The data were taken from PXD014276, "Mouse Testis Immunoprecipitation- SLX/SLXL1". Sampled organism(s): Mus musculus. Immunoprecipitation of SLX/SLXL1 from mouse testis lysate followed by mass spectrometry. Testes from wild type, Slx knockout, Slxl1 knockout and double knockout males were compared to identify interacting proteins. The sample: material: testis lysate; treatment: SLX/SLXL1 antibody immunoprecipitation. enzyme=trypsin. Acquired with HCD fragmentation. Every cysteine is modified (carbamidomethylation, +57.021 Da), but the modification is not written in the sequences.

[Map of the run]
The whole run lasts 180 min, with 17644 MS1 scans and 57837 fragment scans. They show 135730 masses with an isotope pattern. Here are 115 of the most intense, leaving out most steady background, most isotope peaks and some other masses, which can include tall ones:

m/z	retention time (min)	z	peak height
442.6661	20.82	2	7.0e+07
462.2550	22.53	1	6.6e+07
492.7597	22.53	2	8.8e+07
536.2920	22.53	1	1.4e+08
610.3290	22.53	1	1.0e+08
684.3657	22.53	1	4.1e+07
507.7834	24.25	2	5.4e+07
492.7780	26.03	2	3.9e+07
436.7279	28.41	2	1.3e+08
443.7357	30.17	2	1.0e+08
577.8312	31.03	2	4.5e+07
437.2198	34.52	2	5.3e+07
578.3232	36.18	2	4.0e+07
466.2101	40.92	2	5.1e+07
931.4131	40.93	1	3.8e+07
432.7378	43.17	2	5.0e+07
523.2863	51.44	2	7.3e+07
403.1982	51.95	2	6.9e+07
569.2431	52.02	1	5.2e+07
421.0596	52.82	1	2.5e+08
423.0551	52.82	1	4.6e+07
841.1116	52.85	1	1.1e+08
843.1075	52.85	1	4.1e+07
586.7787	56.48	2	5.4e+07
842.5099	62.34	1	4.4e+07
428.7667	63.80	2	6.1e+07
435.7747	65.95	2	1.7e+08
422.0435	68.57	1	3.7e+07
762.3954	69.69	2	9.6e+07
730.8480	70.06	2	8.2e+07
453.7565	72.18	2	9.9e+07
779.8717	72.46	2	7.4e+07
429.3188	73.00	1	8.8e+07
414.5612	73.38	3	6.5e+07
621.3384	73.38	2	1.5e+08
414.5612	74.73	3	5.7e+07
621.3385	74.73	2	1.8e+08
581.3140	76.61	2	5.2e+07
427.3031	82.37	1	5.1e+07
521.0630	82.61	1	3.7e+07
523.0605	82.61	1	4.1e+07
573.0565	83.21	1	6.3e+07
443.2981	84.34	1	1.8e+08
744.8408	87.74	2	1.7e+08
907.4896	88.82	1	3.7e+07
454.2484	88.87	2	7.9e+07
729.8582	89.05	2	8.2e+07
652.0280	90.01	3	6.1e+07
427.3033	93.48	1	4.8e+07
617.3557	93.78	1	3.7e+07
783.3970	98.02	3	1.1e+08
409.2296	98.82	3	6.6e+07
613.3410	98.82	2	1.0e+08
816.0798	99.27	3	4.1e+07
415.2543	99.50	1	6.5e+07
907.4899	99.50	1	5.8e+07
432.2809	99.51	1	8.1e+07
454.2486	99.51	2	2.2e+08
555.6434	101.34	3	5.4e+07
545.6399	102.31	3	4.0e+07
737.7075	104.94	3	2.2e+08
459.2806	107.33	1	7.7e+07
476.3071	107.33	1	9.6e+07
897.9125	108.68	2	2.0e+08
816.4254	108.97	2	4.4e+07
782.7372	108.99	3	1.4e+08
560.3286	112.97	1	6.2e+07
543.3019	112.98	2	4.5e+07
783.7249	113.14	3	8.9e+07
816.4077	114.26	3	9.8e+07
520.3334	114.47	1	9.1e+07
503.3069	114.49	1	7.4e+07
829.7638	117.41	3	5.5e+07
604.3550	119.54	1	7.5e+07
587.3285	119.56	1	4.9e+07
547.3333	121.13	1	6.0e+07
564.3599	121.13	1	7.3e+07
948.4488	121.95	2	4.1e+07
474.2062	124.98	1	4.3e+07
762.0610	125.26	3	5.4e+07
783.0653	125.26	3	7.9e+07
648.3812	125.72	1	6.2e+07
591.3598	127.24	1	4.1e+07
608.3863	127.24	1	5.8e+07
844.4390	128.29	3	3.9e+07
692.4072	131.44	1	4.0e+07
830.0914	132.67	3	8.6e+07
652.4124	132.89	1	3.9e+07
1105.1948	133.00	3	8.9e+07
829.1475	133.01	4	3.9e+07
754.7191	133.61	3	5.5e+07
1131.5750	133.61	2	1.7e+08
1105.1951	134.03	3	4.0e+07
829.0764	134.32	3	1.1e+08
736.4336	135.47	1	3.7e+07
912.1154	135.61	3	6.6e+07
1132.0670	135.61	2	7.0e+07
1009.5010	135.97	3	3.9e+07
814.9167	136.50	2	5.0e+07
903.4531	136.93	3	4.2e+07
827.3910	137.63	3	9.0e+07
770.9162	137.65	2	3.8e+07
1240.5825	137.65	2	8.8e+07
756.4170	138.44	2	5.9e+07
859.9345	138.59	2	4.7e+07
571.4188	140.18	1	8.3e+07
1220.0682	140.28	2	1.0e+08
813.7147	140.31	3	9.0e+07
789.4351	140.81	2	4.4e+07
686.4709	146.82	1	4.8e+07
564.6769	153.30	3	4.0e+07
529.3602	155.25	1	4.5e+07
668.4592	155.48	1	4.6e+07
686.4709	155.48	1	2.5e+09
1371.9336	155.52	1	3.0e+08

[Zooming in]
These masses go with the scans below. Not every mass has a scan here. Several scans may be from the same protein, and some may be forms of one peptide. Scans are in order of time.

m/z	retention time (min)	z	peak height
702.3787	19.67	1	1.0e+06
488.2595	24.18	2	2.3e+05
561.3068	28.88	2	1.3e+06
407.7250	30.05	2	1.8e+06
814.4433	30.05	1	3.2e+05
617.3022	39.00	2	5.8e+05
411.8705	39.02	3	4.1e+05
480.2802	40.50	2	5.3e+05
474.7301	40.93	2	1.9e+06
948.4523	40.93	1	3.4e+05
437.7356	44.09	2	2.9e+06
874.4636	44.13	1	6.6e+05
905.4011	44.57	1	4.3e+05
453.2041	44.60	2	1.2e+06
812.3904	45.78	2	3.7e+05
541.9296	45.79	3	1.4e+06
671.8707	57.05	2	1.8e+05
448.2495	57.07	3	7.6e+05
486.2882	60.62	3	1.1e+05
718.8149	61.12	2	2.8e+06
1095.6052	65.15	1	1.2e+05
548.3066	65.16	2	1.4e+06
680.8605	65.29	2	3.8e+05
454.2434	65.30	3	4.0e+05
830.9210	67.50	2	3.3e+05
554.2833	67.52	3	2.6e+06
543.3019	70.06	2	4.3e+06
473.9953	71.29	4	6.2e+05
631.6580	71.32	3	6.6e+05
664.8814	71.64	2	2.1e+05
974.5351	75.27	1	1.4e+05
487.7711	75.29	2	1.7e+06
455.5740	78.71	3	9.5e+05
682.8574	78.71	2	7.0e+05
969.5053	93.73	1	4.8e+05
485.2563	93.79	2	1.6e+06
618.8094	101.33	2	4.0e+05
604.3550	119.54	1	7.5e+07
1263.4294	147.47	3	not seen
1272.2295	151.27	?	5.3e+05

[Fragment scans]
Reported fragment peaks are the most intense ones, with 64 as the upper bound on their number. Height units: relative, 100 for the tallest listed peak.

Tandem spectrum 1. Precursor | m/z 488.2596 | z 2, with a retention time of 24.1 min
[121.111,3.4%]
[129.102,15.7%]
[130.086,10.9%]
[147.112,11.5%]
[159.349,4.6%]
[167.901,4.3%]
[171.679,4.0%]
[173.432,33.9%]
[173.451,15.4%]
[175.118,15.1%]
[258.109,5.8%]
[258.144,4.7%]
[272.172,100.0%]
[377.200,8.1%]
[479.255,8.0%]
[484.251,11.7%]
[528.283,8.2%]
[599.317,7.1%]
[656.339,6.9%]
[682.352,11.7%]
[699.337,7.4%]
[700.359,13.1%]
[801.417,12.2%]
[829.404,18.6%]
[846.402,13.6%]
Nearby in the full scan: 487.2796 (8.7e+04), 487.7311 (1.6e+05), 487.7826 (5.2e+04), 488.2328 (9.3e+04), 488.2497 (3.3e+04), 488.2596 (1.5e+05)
Assignments:
ion	m/z
y1 +K	147.112
y3 +TE	377.200
b4	528.283
b5 +A	599.317
b6 +T	700.359
b7 +E	829.404
y1-H2O	129.102
y1-NH3	130.086
y2-H2O	258.144
b6-H2O	682.352
precursor-H2O++	479.255
Putative peptide: EREIATEK
Posterior probability: 0.75
Source protein: CDK5 regulatory subunit-associated protein 2 (Cdk5rap2, Q8K389), if the peptide is right

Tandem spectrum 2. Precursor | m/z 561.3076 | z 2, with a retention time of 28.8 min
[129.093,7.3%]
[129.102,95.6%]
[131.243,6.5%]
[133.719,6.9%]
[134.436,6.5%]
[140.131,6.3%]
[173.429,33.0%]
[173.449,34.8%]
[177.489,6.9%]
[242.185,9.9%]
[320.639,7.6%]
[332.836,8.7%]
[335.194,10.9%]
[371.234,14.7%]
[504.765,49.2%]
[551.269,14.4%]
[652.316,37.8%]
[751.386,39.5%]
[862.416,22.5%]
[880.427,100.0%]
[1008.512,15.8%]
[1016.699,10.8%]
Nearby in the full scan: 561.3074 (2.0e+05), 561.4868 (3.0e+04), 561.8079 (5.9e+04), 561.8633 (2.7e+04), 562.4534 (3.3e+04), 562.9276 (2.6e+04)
Assignments:
ion	m/z
y3 +STK	335.194
y5 +TD	551.269
y6 +T	652.316
y7 +V	751.386
y8 +E	880.427
y9++ +K	504.765
b2 +IK	242.185
b3 +E	371.234
y1-H2O	129.102
y8-H2O	862.416
Putative peptide: IKEVTTDSTK
Posterior probability: 0.99
Source protein: CDK5 regulatory subunit-associated protein 2 (Cdk5rap2, Q8K389)

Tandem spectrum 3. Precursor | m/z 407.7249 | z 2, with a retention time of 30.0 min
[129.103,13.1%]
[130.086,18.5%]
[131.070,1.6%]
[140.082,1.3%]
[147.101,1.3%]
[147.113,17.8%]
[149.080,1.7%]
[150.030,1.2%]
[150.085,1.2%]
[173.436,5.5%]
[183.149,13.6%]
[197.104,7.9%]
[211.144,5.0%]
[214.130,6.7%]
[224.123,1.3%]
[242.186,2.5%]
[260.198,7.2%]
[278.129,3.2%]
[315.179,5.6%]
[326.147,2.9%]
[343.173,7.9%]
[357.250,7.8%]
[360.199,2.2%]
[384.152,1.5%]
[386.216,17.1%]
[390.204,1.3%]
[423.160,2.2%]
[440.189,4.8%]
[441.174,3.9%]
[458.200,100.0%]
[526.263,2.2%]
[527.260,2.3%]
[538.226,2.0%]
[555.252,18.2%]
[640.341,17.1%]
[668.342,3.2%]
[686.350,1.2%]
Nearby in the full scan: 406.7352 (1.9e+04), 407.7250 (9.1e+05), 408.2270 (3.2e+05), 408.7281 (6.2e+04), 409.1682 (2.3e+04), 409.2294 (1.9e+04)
Assignments:
ion	m/z
y1 +K	147.113
y2 +L	260.198
y3 +P	357.250
b2 +GR	214.130
b3 +E	343.173
b4 +D	458.200
b5 +P	555.252
b5++	278.129
b6 +L	668.342
y1-H2O	129.103
y1-NH3	130.086
y2-H2O	242.186
b2-NH3	197.104
b3-NH3	326.147
b4-H2O	440.189
b4-NH3	441.174
b5-NH3	538.226
a3	315.179
a5	527.260
a6	640.341
int(PL-CO)	183.149
int(PL)	211.144
Putative peptide: GREDPLK
Posterior probability: 0.99
Source protein: CDK5 regulatory subunit-associated protein 2 (Cdk5rap2, Q8K389)

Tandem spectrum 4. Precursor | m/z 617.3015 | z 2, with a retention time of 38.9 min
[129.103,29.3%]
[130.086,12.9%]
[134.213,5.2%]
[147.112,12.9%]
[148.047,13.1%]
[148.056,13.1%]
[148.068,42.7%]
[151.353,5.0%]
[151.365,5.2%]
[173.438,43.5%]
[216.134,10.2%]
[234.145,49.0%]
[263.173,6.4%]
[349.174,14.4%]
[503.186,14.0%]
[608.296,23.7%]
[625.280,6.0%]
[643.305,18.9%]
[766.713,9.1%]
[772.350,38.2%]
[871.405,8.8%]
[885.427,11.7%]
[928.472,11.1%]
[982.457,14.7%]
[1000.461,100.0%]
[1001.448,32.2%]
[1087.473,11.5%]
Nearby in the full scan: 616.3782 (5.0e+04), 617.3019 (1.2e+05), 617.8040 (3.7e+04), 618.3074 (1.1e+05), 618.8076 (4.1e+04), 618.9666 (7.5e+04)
Assignments:
ion	m/z
y1 +K	147.112
y2 +S	234.145
y3 +D	349.174
b5	643.305
b6 +E	772.350
b7 +L	885.427
b8 +D	1000.461
b9 +S	1087.473
y1-H2O	129.103
y1-NH3	130.086
y2-H2O	216.134
b8-H2O	982.457
precursor-H2O++	608.296
Putative peptide: EREVEELDSK
Posterior probability: 0.99
Source protein: CDK5 regulatory subunit-associated protein 2 (Cdk5rap2, Q8K389)

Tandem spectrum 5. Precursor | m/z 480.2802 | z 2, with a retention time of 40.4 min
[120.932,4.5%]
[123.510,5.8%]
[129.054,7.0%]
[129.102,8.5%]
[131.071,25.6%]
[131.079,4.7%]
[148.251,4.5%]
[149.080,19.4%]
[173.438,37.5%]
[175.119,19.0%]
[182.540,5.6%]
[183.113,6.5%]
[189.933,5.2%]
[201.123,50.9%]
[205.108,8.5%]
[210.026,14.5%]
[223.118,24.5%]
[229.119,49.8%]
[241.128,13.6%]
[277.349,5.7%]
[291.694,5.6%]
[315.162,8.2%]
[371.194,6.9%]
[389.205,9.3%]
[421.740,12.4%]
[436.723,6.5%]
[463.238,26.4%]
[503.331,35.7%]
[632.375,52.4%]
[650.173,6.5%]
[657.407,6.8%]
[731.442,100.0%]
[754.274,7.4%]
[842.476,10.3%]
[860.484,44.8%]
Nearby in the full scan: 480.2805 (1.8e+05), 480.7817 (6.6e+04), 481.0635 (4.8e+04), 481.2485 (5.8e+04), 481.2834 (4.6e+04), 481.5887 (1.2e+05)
Assignments:
ion	m/z
y1 +R	175.119
y4 +SLK	503.331
y5 +E	632.375
y6 +V	731.442
y7 +E	860.484
b2 +VE	229.119
y7-H2O	842.476
y7-H2O++	421.740
a2	201.123
Putative peptide: VEVESLKR
Posterior probability: 0.85
Alternative assignments: VEVESIKR, probability 0.15
Leucine and isoleucine cannot be told apart here.
Source protein: CDK5 regulatory subunit-associated protein 2 (Cdk5rap2, Q8K389) (or a close relative)

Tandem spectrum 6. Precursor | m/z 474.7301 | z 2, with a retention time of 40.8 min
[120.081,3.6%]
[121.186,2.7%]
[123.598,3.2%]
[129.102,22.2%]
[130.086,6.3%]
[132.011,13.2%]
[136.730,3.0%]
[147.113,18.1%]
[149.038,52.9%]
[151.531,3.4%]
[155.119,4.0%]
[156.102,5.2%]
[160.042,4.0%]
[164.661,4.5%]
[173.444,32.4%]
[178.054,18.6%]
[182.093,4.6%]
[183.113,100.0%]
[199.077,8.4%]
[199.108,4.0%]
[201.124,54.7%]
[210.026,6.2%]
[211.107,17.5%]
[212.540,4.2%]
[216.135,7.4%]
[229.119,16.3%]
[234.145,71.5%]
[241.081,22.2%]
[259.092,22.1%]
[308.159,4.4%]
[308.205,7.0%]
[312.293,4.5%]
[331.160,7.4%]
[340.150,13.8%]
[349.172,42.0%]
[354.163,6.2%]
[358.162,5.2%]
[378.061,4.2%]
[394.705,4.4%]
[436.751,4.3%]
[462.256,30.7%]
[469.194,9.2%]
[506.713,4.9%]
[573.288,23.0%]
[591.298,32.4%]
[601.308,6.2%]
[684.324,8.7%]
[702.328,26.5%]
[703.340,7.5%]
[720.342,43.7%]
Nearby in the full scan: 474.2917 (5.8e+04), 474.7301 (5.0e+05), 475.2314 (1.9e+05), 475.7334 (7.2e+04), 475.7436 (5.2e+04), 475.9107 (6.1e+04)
Compared with scan 4, this peptide measures about 285.14 Da lighter. Recurring here: that scan's y1, y2 and y3. Moved by the same mass: scan 4's b5 to 358.162 (b3 here).
Assignments:
ion	m/z
y1 +K	147.113
y2 +S	234.145
y3 +D	349.172
y4 +L	462.256
y5 +E	591.298
y6 +E	720.342
b2 +EV	229.119
b3 +E	358.162
y1-H2O	129.102
y1-NH3	130.086
y2-H2O	216.135
y3-H2O	331.160
y5-H2O	573.288
y6-H2O	702.328
b2-H2O	211.107
b3-H2O	340.150
b4-H2O	469.194
a2	201.124
int(EE-H2O)	241.081
int(EE)	259.092
Putative peptide: EVEELDSK
Posterior probability: 0.99
Source protein: CDK5 regulatory subunit-associated protein 2 (Cdk5rap2, Q8K389)

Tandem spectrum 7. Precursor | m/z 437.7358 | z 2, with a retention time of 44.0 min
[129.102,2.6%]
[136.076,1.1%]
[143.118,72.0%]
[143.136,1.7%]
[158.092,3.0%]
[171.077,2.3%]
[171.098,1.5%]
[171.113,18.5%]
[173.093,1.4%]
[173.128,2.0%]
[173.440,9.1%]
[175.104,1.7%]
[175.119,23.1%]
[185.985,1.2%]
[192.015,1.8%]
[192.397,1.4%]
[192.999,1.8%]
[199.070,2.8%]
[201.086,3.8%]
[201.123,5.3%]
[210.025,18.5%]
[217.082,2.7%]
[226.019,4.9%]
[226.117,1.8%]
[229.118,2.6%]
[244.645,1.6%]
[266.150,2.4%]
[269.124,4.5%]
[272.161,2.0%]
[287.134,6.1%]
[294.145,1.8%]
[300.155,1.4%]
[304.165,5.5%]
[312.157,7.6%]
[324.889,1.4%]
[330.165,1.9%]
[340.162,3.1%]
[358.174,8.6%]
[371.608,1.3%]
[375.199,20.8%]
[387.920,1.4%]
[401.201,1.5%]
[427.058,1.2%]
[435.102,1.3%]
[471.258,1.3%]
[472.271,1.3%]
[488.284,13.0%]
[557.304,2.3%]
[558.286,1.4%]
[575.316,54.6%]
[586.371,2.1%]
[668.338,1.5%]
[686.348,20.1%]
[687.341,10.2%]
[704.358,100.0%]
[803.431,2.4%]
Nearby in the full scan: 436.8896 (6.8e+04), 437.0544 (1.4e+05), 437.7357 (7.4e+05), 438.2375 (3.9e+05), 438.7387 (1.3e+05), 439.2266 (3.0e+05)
Assignments:
ion	m/z
y1 +R	175.119
y2 +E	304.165
y3 +A	375.199
y4 +L	488.284
y4++	244.645
y5 +S	575.316
y6 +E	704.358
y7 +V	803.431
b2 +AV	171.113
b3 +E	300.155
y1-NH3	158.092
y2-NH3	287.134
y3-NH3	358.174
y4-NH3	471.258
y5-H2O	557.304
y5-NH3	558.286
y6-H2O	686.348
a2	143.118
a3	272.161
int(AE-CO)	173.093
int(SL-CO)	173.128
int(ES-H2O)	199.070
int(AE)	201.086
int(SL)	201.123
int(ES)	217.082
int(VE)	229.118
int(ESL-H2O)	312.157
int(ESL)	330.165
int(ESLA)	401.201
Putative peptide: AVESLAER
Posterior probability: 0.99
Source protein: CDK5 regulatory subunit-associated protein 2 (Cdk5rap2, Q8K389)

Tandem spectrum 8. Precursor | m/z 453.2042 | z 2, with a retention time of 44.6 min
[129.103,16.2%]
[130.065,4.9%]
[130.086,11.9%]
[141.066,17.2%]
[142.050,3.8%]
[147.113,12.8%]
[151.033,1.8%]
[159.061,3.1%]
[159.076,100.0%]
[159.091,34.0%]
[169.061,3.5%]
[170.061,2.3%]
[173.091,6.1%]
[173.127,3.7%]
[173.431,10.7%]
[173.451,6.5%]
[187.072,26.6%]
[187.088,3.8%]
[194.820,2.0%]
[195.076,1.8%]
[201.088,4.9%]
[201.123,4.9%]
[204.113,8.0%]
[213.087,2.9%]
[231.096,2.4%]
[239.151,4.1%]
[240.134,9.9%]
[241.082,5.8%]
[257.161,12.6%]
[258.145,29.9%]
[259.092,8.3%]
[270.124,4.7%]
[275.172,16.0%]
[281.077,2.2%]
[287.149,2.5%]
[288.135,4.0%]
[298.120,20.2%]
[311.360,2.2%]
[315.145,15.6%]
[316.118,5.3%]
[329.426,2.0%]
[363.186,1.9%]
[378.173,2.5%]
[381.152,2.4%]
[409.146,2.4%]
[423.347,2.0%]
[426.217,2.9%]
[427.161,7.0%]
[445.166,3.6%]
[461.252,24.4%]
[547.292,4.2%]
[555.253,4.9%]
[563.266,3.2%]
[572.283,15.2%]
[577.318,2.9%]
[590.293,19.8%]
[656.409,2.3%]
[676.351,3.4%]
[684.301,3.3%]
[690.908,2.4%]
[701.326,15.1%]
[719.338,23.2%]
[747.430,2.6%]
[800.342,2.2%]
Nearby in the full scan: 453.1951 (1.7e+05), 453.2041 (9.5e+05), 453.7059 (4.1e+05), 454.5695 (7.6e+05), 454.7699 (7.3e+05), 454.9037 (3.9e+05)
Assignments:
ion	m/z
y1 +K	147.113
y2 +Q	275.172
y3 +W	461.252
y4 +E	590.293
y5 +E	719.338
b2 +DA	187.072
b3 +E	316.118
y1-H2O	129.103
y1-NH3	130.086
y2-H2O	257.161
y2-NH3	258.145
y4-H2O	572.283
y5-H2O	701.326
b2-H2O	169.061
a2	159.076
int(AE-CO)	173.091
int(AE)	201.088
int(EE-CO)	231.096
int(EE-H2O)	241.082
int(EE)	259.092
int(WQ-CO)	287.149
int(WQ)	315.145
W immonium	159.091
Putative peptide: DAEEWQK
Posterior probability: 0.98
Source protein: CDK5 regulatory subunit-associated protein 2 (Cdk5rap2, Q8K389)

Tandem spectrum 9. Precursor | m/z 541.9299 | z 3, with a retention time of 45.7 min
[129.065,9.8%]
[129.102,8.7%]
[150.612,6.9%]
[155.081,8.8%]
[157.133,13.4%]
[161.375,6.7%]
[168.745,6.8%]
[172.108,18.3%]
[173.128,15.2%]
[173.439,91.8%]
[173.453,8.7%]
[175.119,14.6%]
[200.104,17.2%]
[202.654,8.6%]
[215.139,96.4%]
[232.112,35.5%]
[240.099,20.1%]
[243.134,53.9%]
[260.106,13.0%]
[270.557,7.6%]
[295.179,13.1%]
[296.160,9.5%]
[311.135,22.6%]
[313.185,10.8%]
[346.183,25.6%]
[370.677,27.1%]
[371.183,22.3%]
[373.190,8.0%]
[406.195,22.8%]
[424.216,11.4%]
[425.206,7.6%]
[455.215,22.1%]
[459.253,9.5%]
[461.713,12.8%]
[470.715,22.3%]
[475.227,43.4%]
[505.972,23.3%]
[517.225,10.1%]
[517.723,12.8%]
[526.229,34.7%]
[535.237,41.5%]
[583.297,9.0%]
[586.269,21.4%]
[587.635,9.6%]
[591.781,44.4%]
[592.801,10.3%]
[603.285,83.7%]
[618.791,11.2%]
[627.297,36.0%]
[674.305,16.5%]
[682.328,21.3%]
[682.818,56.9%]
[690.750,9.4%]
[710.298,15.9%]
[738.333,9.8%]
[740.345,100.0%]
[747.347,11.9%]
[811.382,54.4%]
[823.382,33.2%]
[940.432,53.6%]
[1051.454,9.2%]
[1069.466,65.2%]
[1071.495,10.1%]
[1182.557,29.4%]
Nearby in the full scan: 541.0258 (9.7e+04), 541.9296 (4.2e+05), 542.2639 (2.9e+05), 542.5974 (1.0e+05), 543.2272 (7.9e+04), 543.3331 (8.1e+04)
Assignments:
ion	m/z
y1 +R	175.119
y3 +GN	346.183
y4 +E	475.227
y5 +Q	603.285
y6 +H	740.345
y6++	370.677
y7 +A	811.382
y7++	406.195
y8 +E	940.432
y8++	470.715
y9 +E	1069.466
y9++	535.237
y10 +L	1182.557
y10++	591.781
y11++ +A	627.297
b2 +LE	243.134
y8-H2O++	461.713
y9-H2O	1051.454
y9-H2O++	526.229
y11-NH3++	618.791
y12-H2O++	682.328
y12-NH3++	682.818
b4-H2O	424.216
b4-NH3	425.206
a2	215.139
int(QA-CO)	172.108
int(QA)	200.104
int(QAL)	313.185
Putative peptide: LEQALEEAHQEGNR
Posterior probability: 0.99
Source protein: CDK5 regulatory subunit-associated protein 2 (Cdk5rap2, Q8K389)

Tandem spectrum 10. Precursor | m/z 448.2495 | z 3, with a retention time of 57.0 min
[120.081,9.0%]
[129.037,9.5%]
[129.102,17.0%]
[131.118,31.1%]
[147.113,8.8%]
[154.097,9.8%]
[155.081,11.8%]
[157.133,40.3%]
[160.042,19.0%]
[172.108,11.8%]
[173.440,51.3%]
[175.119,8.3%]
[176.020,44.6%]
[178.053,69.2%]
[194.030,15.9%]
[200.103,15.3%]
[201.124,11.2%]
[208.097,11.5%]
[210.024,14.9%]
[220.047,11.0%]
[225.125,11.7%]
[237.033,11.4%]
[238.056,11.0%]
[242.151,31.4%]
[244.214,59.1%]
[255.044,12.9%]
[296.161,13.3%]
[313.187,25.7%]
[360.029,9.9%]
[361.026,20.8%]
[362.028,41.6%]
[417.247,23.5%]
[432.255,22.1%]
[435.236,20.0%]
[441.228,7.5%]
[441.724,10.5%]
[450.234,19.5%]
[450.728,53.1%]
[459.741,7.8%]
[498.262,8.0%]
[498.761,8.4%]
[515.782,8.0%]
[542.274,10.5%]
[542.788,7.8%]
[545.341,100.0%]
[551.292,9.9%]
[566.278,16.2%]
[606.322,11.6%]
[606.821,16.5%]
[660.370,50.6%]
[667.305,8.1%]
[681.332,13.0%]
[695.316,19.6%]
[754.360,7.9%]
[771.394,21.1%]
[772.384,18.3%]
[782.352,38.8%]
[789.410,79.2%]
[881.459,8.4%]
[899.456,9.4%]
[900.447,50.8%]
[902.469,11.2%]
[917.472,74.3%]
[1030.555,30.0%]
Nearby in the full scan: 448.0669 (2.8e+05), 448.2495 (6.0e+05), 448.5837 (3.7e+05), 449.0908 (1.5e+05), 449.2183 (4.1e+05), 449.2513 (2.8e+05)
Assignments:
ion	m/z
y1 +K	147.113
y3 +RE	432.255
y4 +L	545.341
y5 +D	660.370
y6 +E	789.410
y7 +Q	917.472
y8 +L	1030.555
y8++	515.782
y9++ +A	551.292
b2 +IQ	242.151
b3 +A	313.187
y1-H2O	129.102
y6-H2O	771.394
y6-NH3	772.384
y7-H2O	899.456
y7-NH3	900.447
y7-H2O++	450.234
y7-NH3++	450.728
y9-NH3++	542.788
y10-H2O++	606.322
y10-NH3++	606.821
b2-NH3	225.125
b3-NH3	296.161
int(QA-CO)	172.108
int(QA)	200.103
Putative peptide: IQALQEDLREK
Posterior probability: 0.99
Source protein: CDK5 regulatory subunit-associated protein 2 (Cdk5rap2, Q8K389)
Likely interfering peptide: LSEMPYR, charge 2, m/z 448.22; its peaks: y1 175.119, b2 201.124, y3 435.236, y4 566.278, y5 695.316, y6 782.352

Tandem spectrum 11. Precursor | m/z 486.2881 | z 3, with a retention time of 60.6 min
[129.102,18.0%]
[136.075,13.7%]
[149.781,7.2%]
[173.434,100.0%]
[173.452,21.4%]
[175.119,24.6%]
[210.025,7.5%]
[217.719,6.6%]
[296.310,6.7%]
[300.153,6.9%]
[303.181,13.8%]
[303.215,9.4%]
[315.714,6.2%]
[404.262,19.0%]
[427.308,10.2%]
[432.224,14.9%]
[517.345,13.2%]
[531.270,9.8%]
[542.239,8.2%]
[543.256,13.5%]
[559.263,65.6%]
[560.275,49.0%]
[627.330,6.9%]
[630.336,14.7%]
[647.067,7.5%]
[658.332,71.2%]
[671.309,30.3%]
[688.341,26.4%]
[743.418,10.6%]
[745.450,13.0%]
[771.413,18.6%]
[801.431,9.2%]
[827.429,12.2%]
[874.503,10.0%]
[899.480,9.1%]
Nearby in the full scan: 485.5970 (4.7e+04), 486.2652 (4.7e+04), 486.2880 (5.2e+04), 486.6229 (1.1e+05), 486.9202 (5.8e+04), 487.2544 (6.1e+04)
Assignments:
ion	m/z
y1 +R	175.119
y2 +K	303.215
y3 +T	404.262
y4 +L	517.345
y5++ +L	315.714
y6 +D	745.450
y7 +E	874.503
b7	827.429
Putative peptide: KVQQVEDLLTKR
Posterior probability: 0.99
Source protein: CDK5 regulatory subunit-associated protein 2 (Cdk5rap2, Q8K389)

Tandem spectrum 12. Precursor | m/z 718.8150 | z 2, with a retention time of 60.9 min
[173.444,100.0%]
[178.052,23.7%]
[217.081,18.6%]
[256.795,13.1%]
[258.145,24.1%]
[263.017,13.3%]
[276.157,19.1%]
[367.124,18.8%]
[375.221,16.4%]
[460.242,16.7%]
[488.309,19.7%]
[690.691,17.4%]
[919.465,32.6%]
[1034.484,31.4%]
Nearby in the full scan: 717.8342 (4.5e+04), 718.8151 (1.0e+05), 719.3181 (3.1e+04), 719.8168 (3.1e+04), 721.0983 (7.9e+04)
Assignments:
ion	m/z
y2 +EK	276.157
y3 +V	375.221
y4 +L	488.309
y8	919.465
y9 +D	1034.484
y2-H2O	258.145
Putative peptide: EGSEDCEAALVEK
Posterior probability: 0.90
Source protein: CDK5 regulatory subunit-associated protein 2 (Cdk5rap2, Q8K389)

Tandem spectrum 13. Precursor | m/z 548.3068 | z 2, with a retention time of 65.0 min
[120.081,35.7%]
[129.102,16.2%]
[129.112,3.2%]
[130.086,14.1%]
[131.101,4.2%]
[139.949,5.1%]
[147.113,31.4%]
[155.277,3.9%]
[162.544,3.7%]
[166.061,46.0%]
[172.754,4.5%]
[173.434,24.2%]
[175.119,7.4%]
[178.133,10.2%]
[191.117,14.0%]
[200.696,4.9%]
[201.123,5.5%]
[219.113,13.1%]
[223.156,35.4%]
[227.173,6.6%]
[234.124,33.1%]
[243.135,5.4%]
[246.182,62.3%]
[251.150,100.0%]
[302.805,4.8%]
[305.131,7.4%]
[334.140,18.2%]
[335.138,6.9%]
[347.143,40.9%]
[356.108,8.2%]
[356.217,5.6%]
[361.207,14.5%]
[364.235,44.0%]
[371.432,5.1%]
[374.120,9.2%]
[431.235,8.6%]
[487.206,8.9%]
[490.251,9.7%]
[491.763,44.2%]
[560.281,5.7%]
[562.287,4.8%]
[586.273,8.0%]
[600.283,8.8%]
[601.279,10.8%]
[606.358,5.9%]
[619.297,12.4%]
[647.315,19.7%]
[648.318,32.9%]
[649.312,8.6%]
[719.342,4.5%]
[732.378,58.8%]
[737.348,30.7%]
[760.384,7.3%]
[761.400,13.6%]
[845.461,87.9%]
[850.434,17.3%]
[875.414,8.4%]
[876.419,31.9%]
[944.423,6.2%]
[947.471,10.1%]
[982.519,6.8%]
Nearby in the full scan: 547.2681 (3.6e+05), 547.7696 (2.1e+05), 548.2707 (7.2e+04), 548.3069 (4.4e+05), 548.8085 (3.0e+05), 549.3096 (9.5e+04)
Assignments:
ion	m/z
y1 +K	147.113
y2 +V	246.182
y3 +D	361.207
y4 +E	490.251
y5 +E	619.297
y6 +L	732.378
y7 +L	845.461
y8 +H	982.519
y8++	491.763
b2 +IH	251.150
b3 +L	364.235
b5 +LE	606.358
b7 +ED	850.434
y1-H2O	129.102
y1-NH3	130.086
y5-H2O	601.279
a2	223.156
int(LL)	227.173
int(LE)	243.135
int(EED-H2O)	356.108
int(LLE)	356.217
int(EED)	374.120
int(LEED)	487.206
Putative peptide: IHLLEEDVK
Posterior probability: 0.99
Source protein: CDK5 regulatory subunit-associated protein 2 (Cdk5rap2, Q8K389)
Likely interfering peptide: FADLSEAANR, charge 2, m/z 547.27; its peaks: y1 175.119, b2 219.113, b3 334.140, y4 431.235, y5 560.281, y6 647.315

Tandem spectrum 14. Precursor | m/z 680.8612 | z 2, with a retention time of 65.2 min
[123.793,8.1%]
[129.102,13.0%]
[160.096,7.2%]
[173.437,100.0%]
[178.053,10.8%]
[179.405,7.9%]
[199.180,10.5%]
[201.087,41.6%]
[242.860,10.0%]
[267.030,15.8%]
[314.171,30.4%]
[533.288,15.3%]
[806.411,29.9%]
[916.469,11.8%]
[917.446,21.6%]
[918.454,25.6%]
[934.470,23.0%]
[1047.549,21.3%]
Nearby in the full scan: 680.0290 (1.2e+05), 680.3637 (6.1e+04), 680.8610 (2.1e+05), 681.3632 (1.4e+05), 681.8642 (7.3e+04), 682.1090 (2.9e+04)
Assignments:
ion	m/z
y4	533.288
y6 +CL	806.411
y7 +Q	934.470
y8 +I	1047.549
b2 +EA	201.087
b3 +L	314.171
y1-H2O	129.102
y7-H2O	916.469
y7-NH3	917.446
Putative peptide: EALIQCLKEEK
Posterior probability: 0.99
Source protein: CDK5 regulatory subunit-associated protein 2 (Cdk5rap2, Q8K389)

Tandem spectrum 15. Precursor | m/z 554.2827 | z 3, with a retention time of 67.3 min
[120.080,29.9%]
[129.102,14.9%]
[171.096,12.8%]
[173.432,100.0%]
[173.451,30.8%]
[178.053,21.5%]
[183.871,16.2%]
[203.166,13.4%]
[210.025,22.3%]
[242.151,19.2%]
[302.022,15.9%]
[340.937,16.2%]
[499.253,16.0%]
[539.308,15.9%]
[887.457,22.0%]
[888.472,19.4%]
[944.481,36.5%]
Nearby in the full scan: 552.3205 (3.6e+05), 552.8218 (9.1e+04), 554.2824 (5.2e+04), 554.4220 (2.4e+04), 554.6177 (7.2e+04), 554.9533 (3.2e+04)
Assignments:
ion	m/z
y7	887.457
y8 +G	944.481
b2 +IQ	242.151
b4 +QE	499.253
y1-H2O	129.102
F immonium	120.080
Putative peptide: IQQEFAGPTEHIYK
Posterior probability: 0.90
Source protein: CDK5 regulatory subunit-associated protein 2 (Cdk5rap2, Q8K389)

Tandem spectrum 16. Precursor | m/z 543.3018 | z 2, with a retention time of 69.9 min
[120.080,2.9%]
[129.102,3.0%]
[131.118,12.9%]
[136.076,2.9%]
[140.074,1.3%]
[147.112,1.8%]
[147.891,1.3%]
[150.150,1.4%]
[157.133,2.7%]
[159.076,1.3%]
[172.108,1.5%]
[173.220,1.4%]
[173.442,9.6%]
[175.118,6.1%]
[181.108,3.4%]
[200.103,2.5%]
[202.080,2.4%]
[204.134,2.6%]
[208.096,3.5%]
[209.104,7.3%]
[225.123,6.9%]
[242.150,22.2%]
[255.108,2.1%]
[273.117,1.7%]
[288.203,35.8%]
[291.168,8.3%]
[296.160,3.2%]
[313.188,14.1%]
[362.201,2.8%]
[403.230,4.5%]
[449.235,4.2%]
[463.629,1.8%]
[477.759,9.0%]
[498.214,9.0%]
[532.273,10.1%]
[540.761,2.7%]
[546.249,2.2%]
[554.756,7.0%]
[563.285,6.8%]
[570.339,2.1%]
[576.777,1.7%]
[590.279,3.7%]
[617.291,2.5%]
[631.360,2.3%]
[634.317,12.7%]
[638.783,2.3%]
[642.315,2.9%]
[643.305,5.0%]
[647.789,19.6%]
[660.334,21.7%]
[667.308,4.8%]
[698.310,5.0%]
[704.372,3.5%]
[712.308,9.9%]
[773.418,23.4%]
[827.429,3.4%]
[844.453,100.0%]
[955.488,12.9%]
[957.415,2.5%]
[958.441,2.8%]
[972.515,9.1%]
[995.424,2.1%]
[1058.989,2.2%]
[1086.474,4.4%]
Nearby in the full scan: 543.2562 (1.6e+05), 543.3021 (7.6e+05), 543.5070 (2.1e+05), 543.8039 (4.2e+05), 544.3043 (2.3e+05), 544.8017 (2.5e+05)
Relative to scan 10, this peptide measures about 257.14 Da lighter. Shared peaks include that scan's b2 and b3. Moved by the same mass: scan 10's y3 to 175.118 (y1 here), y4 to 288.203 (y2 here), y5 to 403.230 (y3 here), y6 to 532.273 (y4 here), y7 to 660.334 (y5 here).
Assignments:
ion	m/z
y1 +R	175.118
y2 +L	288.203
y3 +D	403.230
y4 +E	532.273
y5 +Q	660.334
y6 +L	773.418
y7 +A	844.453
y8 +Q	972.515
b2 +IQ	242.150
b3 +A	313.188
y5-H2O	642.315
y5-NH3	643.305
y7-NH3	827.429
y8-NH3	955.488
y8-H2O++	477.759
b2-NH3	225.123
b3-NH3	296.160
int(QA-CO)	172.108
int(QA)	200.103
Putative peptide: IQALQEDLR
Posterior probability: 0.99
Source protein: CDK5 regulatory subunit-associated protein 2 (Cdk5rap2, Q8K389)
Likely interfering peptide: HAEQERDELADEIANSASGK, charge 4, m/z 543.26; its peaks: y1 147.112, y2 204.134, b2 209.104, y3 291.168, y4 362.201, y5 449.235, y7 634.317, b8 995.424

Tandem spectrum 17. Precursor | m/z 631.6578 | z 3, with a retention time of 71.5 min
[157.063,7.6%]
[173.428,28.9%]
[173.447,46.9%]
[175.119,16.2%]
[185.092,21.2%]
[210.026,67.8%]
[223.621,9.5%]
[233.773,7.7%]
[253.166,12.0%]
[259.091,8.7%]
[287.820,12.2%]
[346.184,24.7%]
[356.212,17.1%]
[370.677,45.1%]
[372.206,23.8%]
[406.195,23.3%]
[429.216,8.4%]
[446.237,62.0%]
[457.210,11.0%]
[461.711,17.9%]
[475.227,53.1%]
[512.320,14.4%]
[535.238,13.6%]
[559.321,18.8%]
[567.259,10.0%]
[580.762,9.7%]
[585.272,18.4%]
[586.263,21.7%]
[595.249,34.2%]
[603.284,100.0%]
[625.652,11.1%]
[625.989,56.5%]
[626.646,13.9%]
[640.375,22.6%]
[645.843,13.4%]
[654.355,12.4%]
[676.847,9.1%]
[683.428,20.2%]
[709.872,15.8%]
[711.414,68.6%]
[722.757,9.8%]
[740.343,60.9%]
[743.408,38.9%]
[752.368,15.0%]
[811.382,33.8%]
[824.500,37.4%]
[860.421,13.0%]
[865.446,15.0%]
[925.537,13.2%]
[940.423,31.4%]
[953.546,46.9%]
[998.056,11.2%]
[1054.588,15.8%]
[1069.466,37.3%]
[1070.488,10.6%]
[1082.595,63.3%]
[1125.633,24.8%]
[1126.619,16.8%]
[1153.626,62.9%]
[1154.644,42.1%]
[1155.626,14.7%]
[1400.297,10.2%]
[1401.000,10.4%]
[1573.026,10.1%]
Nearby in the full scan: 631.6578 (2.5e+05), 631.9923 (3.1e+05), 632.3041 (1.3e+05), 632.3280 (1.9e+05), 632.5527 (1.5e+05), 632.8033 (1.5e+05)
Against scan 9, this peptide measures about 269.18 Da heavier. Recurring here: scan 9's y5, y6, y6++, y7, y7++, y8, y9 and y9++. Shifted by that mass: scan 9's b2 to 512.320 (b4 here).
Assignments:
ion	m/z
y1 +R	175.119
y3 +GN	346.184
y4 +E	475.227
y5 +Q	603.284
y6 +H	740.343
y6++	370.677
y7 +A	811.382
y7++	406.195
y8 +E	940.423
y9 +E	1069.466
y9++	535.238
b4	512.320
b5 +Q	640.375
b6 +A	711.414
b6++	356.212
b7 +L	824.500
b8 +E	953.546
b9 +E	1082.595
b10 +A	1153.626
b11++ +H	645.843
b12++ +Q	709.872
y4-H2O	457.210
y5-H2O	585.272
y5-NH3	586.263
y8-H2O++	461.711
b2-NH3	253.166
a9	1054.588
a10	1125.633
precursor-H2O+++	625.652
precursor-NH3+++	625.989
int(EE)	259.091
Putative peptide: LRLEQALEEAHQEGNR
Posterior probability: 0.99
Source protein: CDK5 regulatory subunit-associated protein 2 (Cdk5rap2, Q8K389)

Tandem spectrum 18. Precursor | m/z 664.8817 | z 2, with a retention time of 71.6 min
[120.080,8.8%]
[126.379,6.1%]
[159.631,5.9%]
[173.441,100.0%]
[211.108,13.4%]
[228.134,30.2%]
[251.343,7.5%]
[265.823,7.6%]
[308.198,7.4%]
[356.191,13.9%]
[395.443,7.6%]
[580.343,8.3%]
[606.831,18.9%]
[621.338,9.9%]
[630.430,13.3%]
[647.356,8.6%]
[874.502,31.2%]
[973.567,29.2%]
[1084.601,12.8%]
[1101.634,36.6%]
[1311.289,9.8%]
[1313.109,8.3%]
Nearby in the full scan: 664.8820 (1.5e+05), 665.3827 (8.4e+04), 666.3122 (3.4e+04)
Assignments:
ion	m/z
y5	630.430
y7 +ED	874.502
y8 +V	973.567
y9 +Q	1101.634
b2 +VQ	228.134
b3 +Q	356.191
y9-NH3	1084.601
y10-NH3++	606.831
b2-NH3	211.108
Putative peptide: VQQVEDLLTKR
Posterior probability: 0.90
Source protein: CDK5 regulatory subunit-associated protein 2 (Cdk5rap2, Q8K389)

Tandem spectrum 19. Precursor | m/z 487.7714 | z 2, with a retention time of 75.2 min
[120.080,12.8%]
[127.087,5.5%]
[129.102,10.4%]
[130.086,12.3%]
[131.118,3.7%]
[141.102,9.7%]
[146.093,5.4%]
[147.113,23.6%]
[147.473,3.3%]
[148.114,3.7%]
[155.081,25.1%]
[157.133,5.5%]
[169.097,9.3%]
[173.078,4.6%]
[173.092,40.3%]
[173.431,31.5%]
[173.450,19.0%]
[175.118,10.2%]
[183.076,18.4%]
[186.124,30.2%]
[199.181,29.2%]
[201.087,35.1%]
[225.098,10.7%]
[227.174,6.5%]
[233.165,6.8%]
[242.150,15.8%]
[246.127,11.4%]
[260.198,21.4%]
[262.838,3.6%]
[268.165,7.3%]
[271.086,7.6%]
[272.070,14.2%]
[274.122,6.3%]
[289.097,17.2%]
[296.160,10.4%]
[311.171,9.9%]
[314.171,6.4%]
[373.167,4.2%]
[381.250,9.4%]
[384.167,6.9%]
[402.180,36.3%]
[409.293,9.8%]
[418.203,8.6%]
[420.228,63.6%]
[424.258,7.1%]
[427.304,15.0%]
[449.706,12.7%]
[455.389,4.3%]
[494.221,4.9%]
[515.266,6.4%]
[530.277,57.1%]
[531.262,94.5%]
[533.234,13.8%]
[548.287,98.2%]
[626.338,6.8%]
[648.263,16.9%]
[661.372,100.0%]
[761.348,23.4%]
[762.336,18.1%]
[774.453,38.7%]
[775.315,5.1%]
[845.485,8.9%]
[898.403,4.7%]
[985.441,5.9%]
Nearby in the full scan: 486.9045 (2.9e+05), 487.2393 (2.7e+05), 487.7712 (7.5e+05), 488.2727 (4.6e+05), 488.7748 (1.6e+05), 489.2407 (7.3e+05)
Against scan 14, the neutral mass is about 386.18 Da lighter. Recurring here: that scan's b2 and b3. Shifted by that mass: that scan's y4 to 147.113 (y1 here), y6 to 420.228 (y3 here), y7 to 548.287 (y4 here), y8 to 661.372 (y5 here).
Assignments:
ion	m/z
y1 +K	147.113
y2 +L	260.198
y3 +C	420.228
y4 +Q	548.287
y5 +I	661.372
y6 +L	774.453
y7 +A	845.485
b2 +EA	201.087
b3 +L	314.171
y1-H2O	129.102
y1-NH3	130.086
y4-H2O	530.277
y4-NH3	531.262
b2-H2O	183.076
b3-H2O	296.160
a2	173.092
int(LI-CO)	199.181
int(LI)	227.174
int(IQ)	242.150
int(CL-CO)	246.127
int(CL)	274.122
int(QC)	289.097
int(IQC)	402.180
int(LIQC)	515.266
Putative peptide: EALIQCLK
Posterior probability: 0.99
Source protein: CDK5 regulatory subunit-associated protein 2 (Cdk5rap2, Q8K389)

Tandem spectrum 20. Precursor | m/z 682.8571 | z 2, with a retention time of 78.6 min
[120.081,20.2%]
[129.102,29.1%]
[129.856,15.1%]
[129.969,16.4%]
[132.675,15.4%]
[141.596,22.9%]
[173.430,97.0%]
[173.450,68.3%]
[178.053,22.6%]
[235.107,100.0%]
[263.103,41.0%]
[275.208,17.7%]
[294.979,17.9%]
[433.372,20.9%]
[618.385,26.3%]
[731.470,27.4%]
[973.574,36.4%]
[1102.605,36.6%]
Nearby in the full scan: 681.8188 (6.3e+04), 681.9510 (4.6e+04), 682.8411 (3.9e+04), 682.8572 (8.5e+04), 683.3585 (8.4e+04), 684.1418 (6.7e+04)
Assignments:
ion	m/z
y2 +KK	275.208
y5 +TEL	618.385
y6 +I	731.470
y8 +NQ	973.574
y9 +E	1102.605
b2 +DF	263.103
y1-H2O	129.102
a2	235.107
F immonium	120.081
Putative peptide: DFENQITELKK
Posterior probability: 0.99
Source protein: CDK5 regulatory subunit-associated protein 2 (Cdk5rap2, Q8K389)

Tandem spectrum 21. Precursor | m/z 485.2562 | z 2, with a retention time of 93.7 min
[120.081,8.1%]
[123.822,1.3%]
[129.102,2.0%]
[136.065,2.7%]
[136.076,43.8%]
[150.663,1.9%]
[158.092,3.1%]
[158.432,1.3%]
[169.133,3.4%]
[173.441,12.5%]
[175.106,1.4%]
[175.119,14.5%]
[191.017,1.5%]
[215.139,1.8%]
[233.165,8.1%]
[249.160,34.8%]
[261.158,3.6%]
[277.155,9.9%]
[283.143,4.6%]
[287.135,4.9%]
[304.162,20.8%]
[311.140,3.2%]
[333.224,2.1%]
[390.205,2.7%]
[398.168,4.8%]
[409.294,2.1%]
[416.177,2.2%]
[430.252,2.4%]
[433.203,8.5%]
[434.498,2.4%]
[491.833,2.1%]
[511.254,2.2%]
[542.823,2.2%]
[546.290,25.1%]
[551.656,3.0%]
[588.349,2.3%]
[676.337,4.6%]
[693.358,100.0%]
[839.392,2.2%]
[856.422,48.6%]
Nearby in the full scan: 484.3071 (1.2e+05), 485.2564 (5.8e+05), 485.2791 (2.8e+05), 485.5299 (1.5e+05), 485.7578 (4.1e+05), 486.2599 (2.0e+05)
Assignments:
ion	m/z
y1 +R	175.119
y2 +E	304.162
y3 +E	433.203
y4 +L	546.290
y5 +F	693.358
y6 +Y	856.422
b2 +IY	277.155
y1-NH3	158.092
y2-NH3	287.135
y3-NH3	416.177
y5-NH3	676.337
y6-NH3	839.392
a2	249.160
int(FL-CO)	233.165
int(FL)	261.158
int(YF-CO)	283.143
int(YF)	311.140
int(FLE)	390.205
F immonium	120.081
Y immonium	136.076
Putative peptide: IYFLEER
Posterior probability: 0.99
Source protein: CDK5 regulatory subunit-associated protein 2 (Cdk5rap2, Q8K389) (or a close relative)

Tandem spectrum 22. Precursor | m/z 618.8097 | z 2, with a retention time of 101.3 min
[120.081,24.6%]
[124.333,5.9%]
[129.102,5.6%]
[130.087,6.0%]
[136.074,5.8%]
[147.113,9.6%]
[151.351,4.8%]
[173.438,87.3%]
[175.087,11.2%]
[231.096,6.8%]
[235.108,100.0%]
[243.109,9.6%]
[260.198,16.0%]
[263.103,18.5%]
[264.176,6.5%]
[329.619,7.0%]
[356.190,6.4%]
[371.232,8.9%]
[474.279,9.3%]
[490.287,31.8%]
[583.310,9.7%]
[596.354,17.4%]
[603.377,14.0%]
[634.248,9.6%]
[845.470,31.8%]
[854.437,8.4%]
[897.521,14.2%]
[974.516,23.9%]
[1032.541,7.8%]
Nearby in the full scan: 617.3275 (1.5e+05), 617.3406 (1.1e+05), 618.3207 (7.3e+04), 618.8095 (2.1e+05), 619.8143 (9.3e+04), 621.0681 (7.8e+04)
Compared with scan 20, this peptide measures about 128.09 Da lighter. The peaks in common include that scan's b2. Shifted by that mass: that scan's y2 to 147.113 (y1 here), y5 to 490.287 (y4 here), y6 to 603.377 (y5 here), y8 to 845.470 (y7 here), y9 to 974.516 (y8 here).
Assignments:
ion	m/z
y1 +K	147.113
y2 +L	260.198
y4 +TE	490.287
y5 +I	603.377
y7 +NQ	845.470
y8 +E	974.516
b2 +DF	263.103
b5 +ENQ	634.248
y1-H2O	129.102
y1-NH3	130.087
y3-H2O	371.232
a2	235.108
int(TE)	231.096
int(NQ)	243.109
F immonium	120.081
Putative peptide: DFENQITELK
Posterior probability: 0.99
Source protein: CDK5 regulatory subunit-associated protein 2 (Cdk5rap2, Q8K389)

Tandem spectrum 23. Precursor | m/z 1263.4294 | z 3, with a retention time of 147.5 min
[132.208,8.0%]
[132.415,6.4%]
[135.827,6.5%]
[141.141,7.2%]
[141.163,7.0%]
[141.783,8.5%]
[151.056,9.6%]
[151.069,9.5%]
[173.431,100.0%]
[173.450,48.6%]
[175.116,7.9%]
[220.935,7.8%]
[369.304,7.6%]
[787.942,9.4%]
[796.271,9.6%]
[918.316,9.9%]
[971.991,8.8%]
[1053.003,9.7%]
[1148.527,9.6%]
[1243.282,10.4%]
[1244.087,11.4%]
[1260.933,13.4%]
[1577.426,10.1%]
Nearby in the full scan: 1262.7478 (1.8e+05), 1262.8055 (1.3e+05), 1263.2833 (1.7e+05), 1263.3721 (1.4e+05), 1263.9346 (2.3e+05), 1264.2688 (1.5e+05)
Assignments: nothing assigned
Putative peptide: no confident match

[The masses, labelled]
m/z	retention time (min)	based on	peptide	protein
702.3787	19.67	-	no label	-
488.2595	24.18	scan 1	EREIATEK (uncertain)	Cdk5rap2, if the peptide is right
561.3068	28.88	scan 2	IKEVTTDSTK	Cdk5rap2
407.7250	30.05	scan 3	GREDPLK	Cdk5rap2
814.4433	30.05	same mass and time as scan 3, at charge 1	GREDPLK	Cdk5rap2
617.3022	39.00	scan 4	EREVEELDSK	Cdk5rap2
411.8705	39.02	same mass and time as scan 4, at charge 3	EREVEELDSK	Cdk5rap2
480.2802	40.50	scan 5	VEVESLKR	Cdk5rap2 (or a close relative)
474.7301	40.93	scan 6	EVEELDSK	Cdk5rap2
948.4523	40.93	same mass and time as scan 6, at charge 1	EVEELDSK	Cdk5rap2
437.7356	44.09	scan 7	AVESLAER	Cdk5rap2
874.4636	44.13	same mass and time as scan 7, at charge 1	AVESLAER	Cdk5rap2
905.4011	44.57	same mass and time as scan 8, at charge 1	DAEEWQK	Cdk5rap2
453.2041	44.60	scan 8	DAEEWQK	Cdk5rap2
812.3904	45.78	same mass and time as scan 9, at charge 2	LEQALEEAHQEGNR	Cdk5rap2
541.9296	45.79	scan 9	LEQALEEAHQEGNR	Cdk5rap2
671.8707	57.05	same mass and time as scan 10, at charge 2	IQALQEDLREK	Cdk5rap2
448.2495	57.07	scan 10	IQALQEDLREK	Cdk5rap2
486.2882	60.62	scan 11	KVQQVEDLLTKR	Cdk5rap2
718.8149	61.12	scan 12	EGSEDCEAALVEK	Cdk5rap2
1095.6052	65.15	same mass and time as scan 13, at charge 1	IHLLEEDVK	Cdk5rap2
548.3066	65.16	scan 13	IHLLEEDVK	Cdk5rap2
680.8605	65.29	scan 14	EALIQCLKEEK	Cdk5rap2
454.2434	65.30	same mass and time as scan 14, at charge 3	EALIQCLKEEK	Cdk5rap2
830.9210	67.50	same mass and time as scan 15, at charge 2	IQQEFAGPTEHIYK	Cdk5rap2
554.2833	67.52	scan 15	IQQEFAGPTEHIYK	Cdk5rap2
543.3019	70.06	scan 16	IQALQEDLR	Cdk5rap2
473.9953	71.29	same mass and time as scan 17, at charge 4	LRLEQALEEAHQEGNR	Cdk5rap2
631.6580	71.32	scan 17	LRLEQALEEAHQEGNR	Cdk5rap2
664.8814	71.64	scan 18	VQQVEDLLTKR	Cdk5rap2
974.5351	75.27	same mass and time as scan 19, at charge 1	EALIQCLK	Cdk5rap2
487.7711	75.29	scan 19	EALIQCLK	Cdk5rap2
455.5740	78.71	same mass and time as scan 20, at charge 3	DFENQITELKK	Cdk5rap2
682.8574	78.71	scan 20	DFENQITELKK	Cdk5rap2
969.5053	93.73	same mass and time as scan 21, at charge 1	IYFLEER	Cdk5rap2 (or a close relative)
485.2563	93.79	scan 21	IYFLEER	Cdk5rap2 (or a close relative)
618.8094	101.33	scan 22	DFENQITELK	Cdk5rap2
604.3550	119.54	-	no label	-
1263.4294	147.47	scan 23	no label	-
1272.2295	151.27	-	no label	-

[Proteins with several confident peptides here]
- Scans 2, 3, 4, 5, 6, 7, 8, 9, 10, 11, 12, 13, 14, 15, 16, 17, 18, 19, 20, 21 and 22: 21 peptides of CDK5 regulatory subunit-associated protein 2 (Cdk5rap2, Q8K389). These scans cover residues 61-71, 80-100, 107-114, 129-136, 151-171, 233-243, 272-278, 287-297, 326-352, 362-374 and 414-429 of its 1822 residues. 2 of the peptides could also come from a close relative. Scan 1 may belong here too.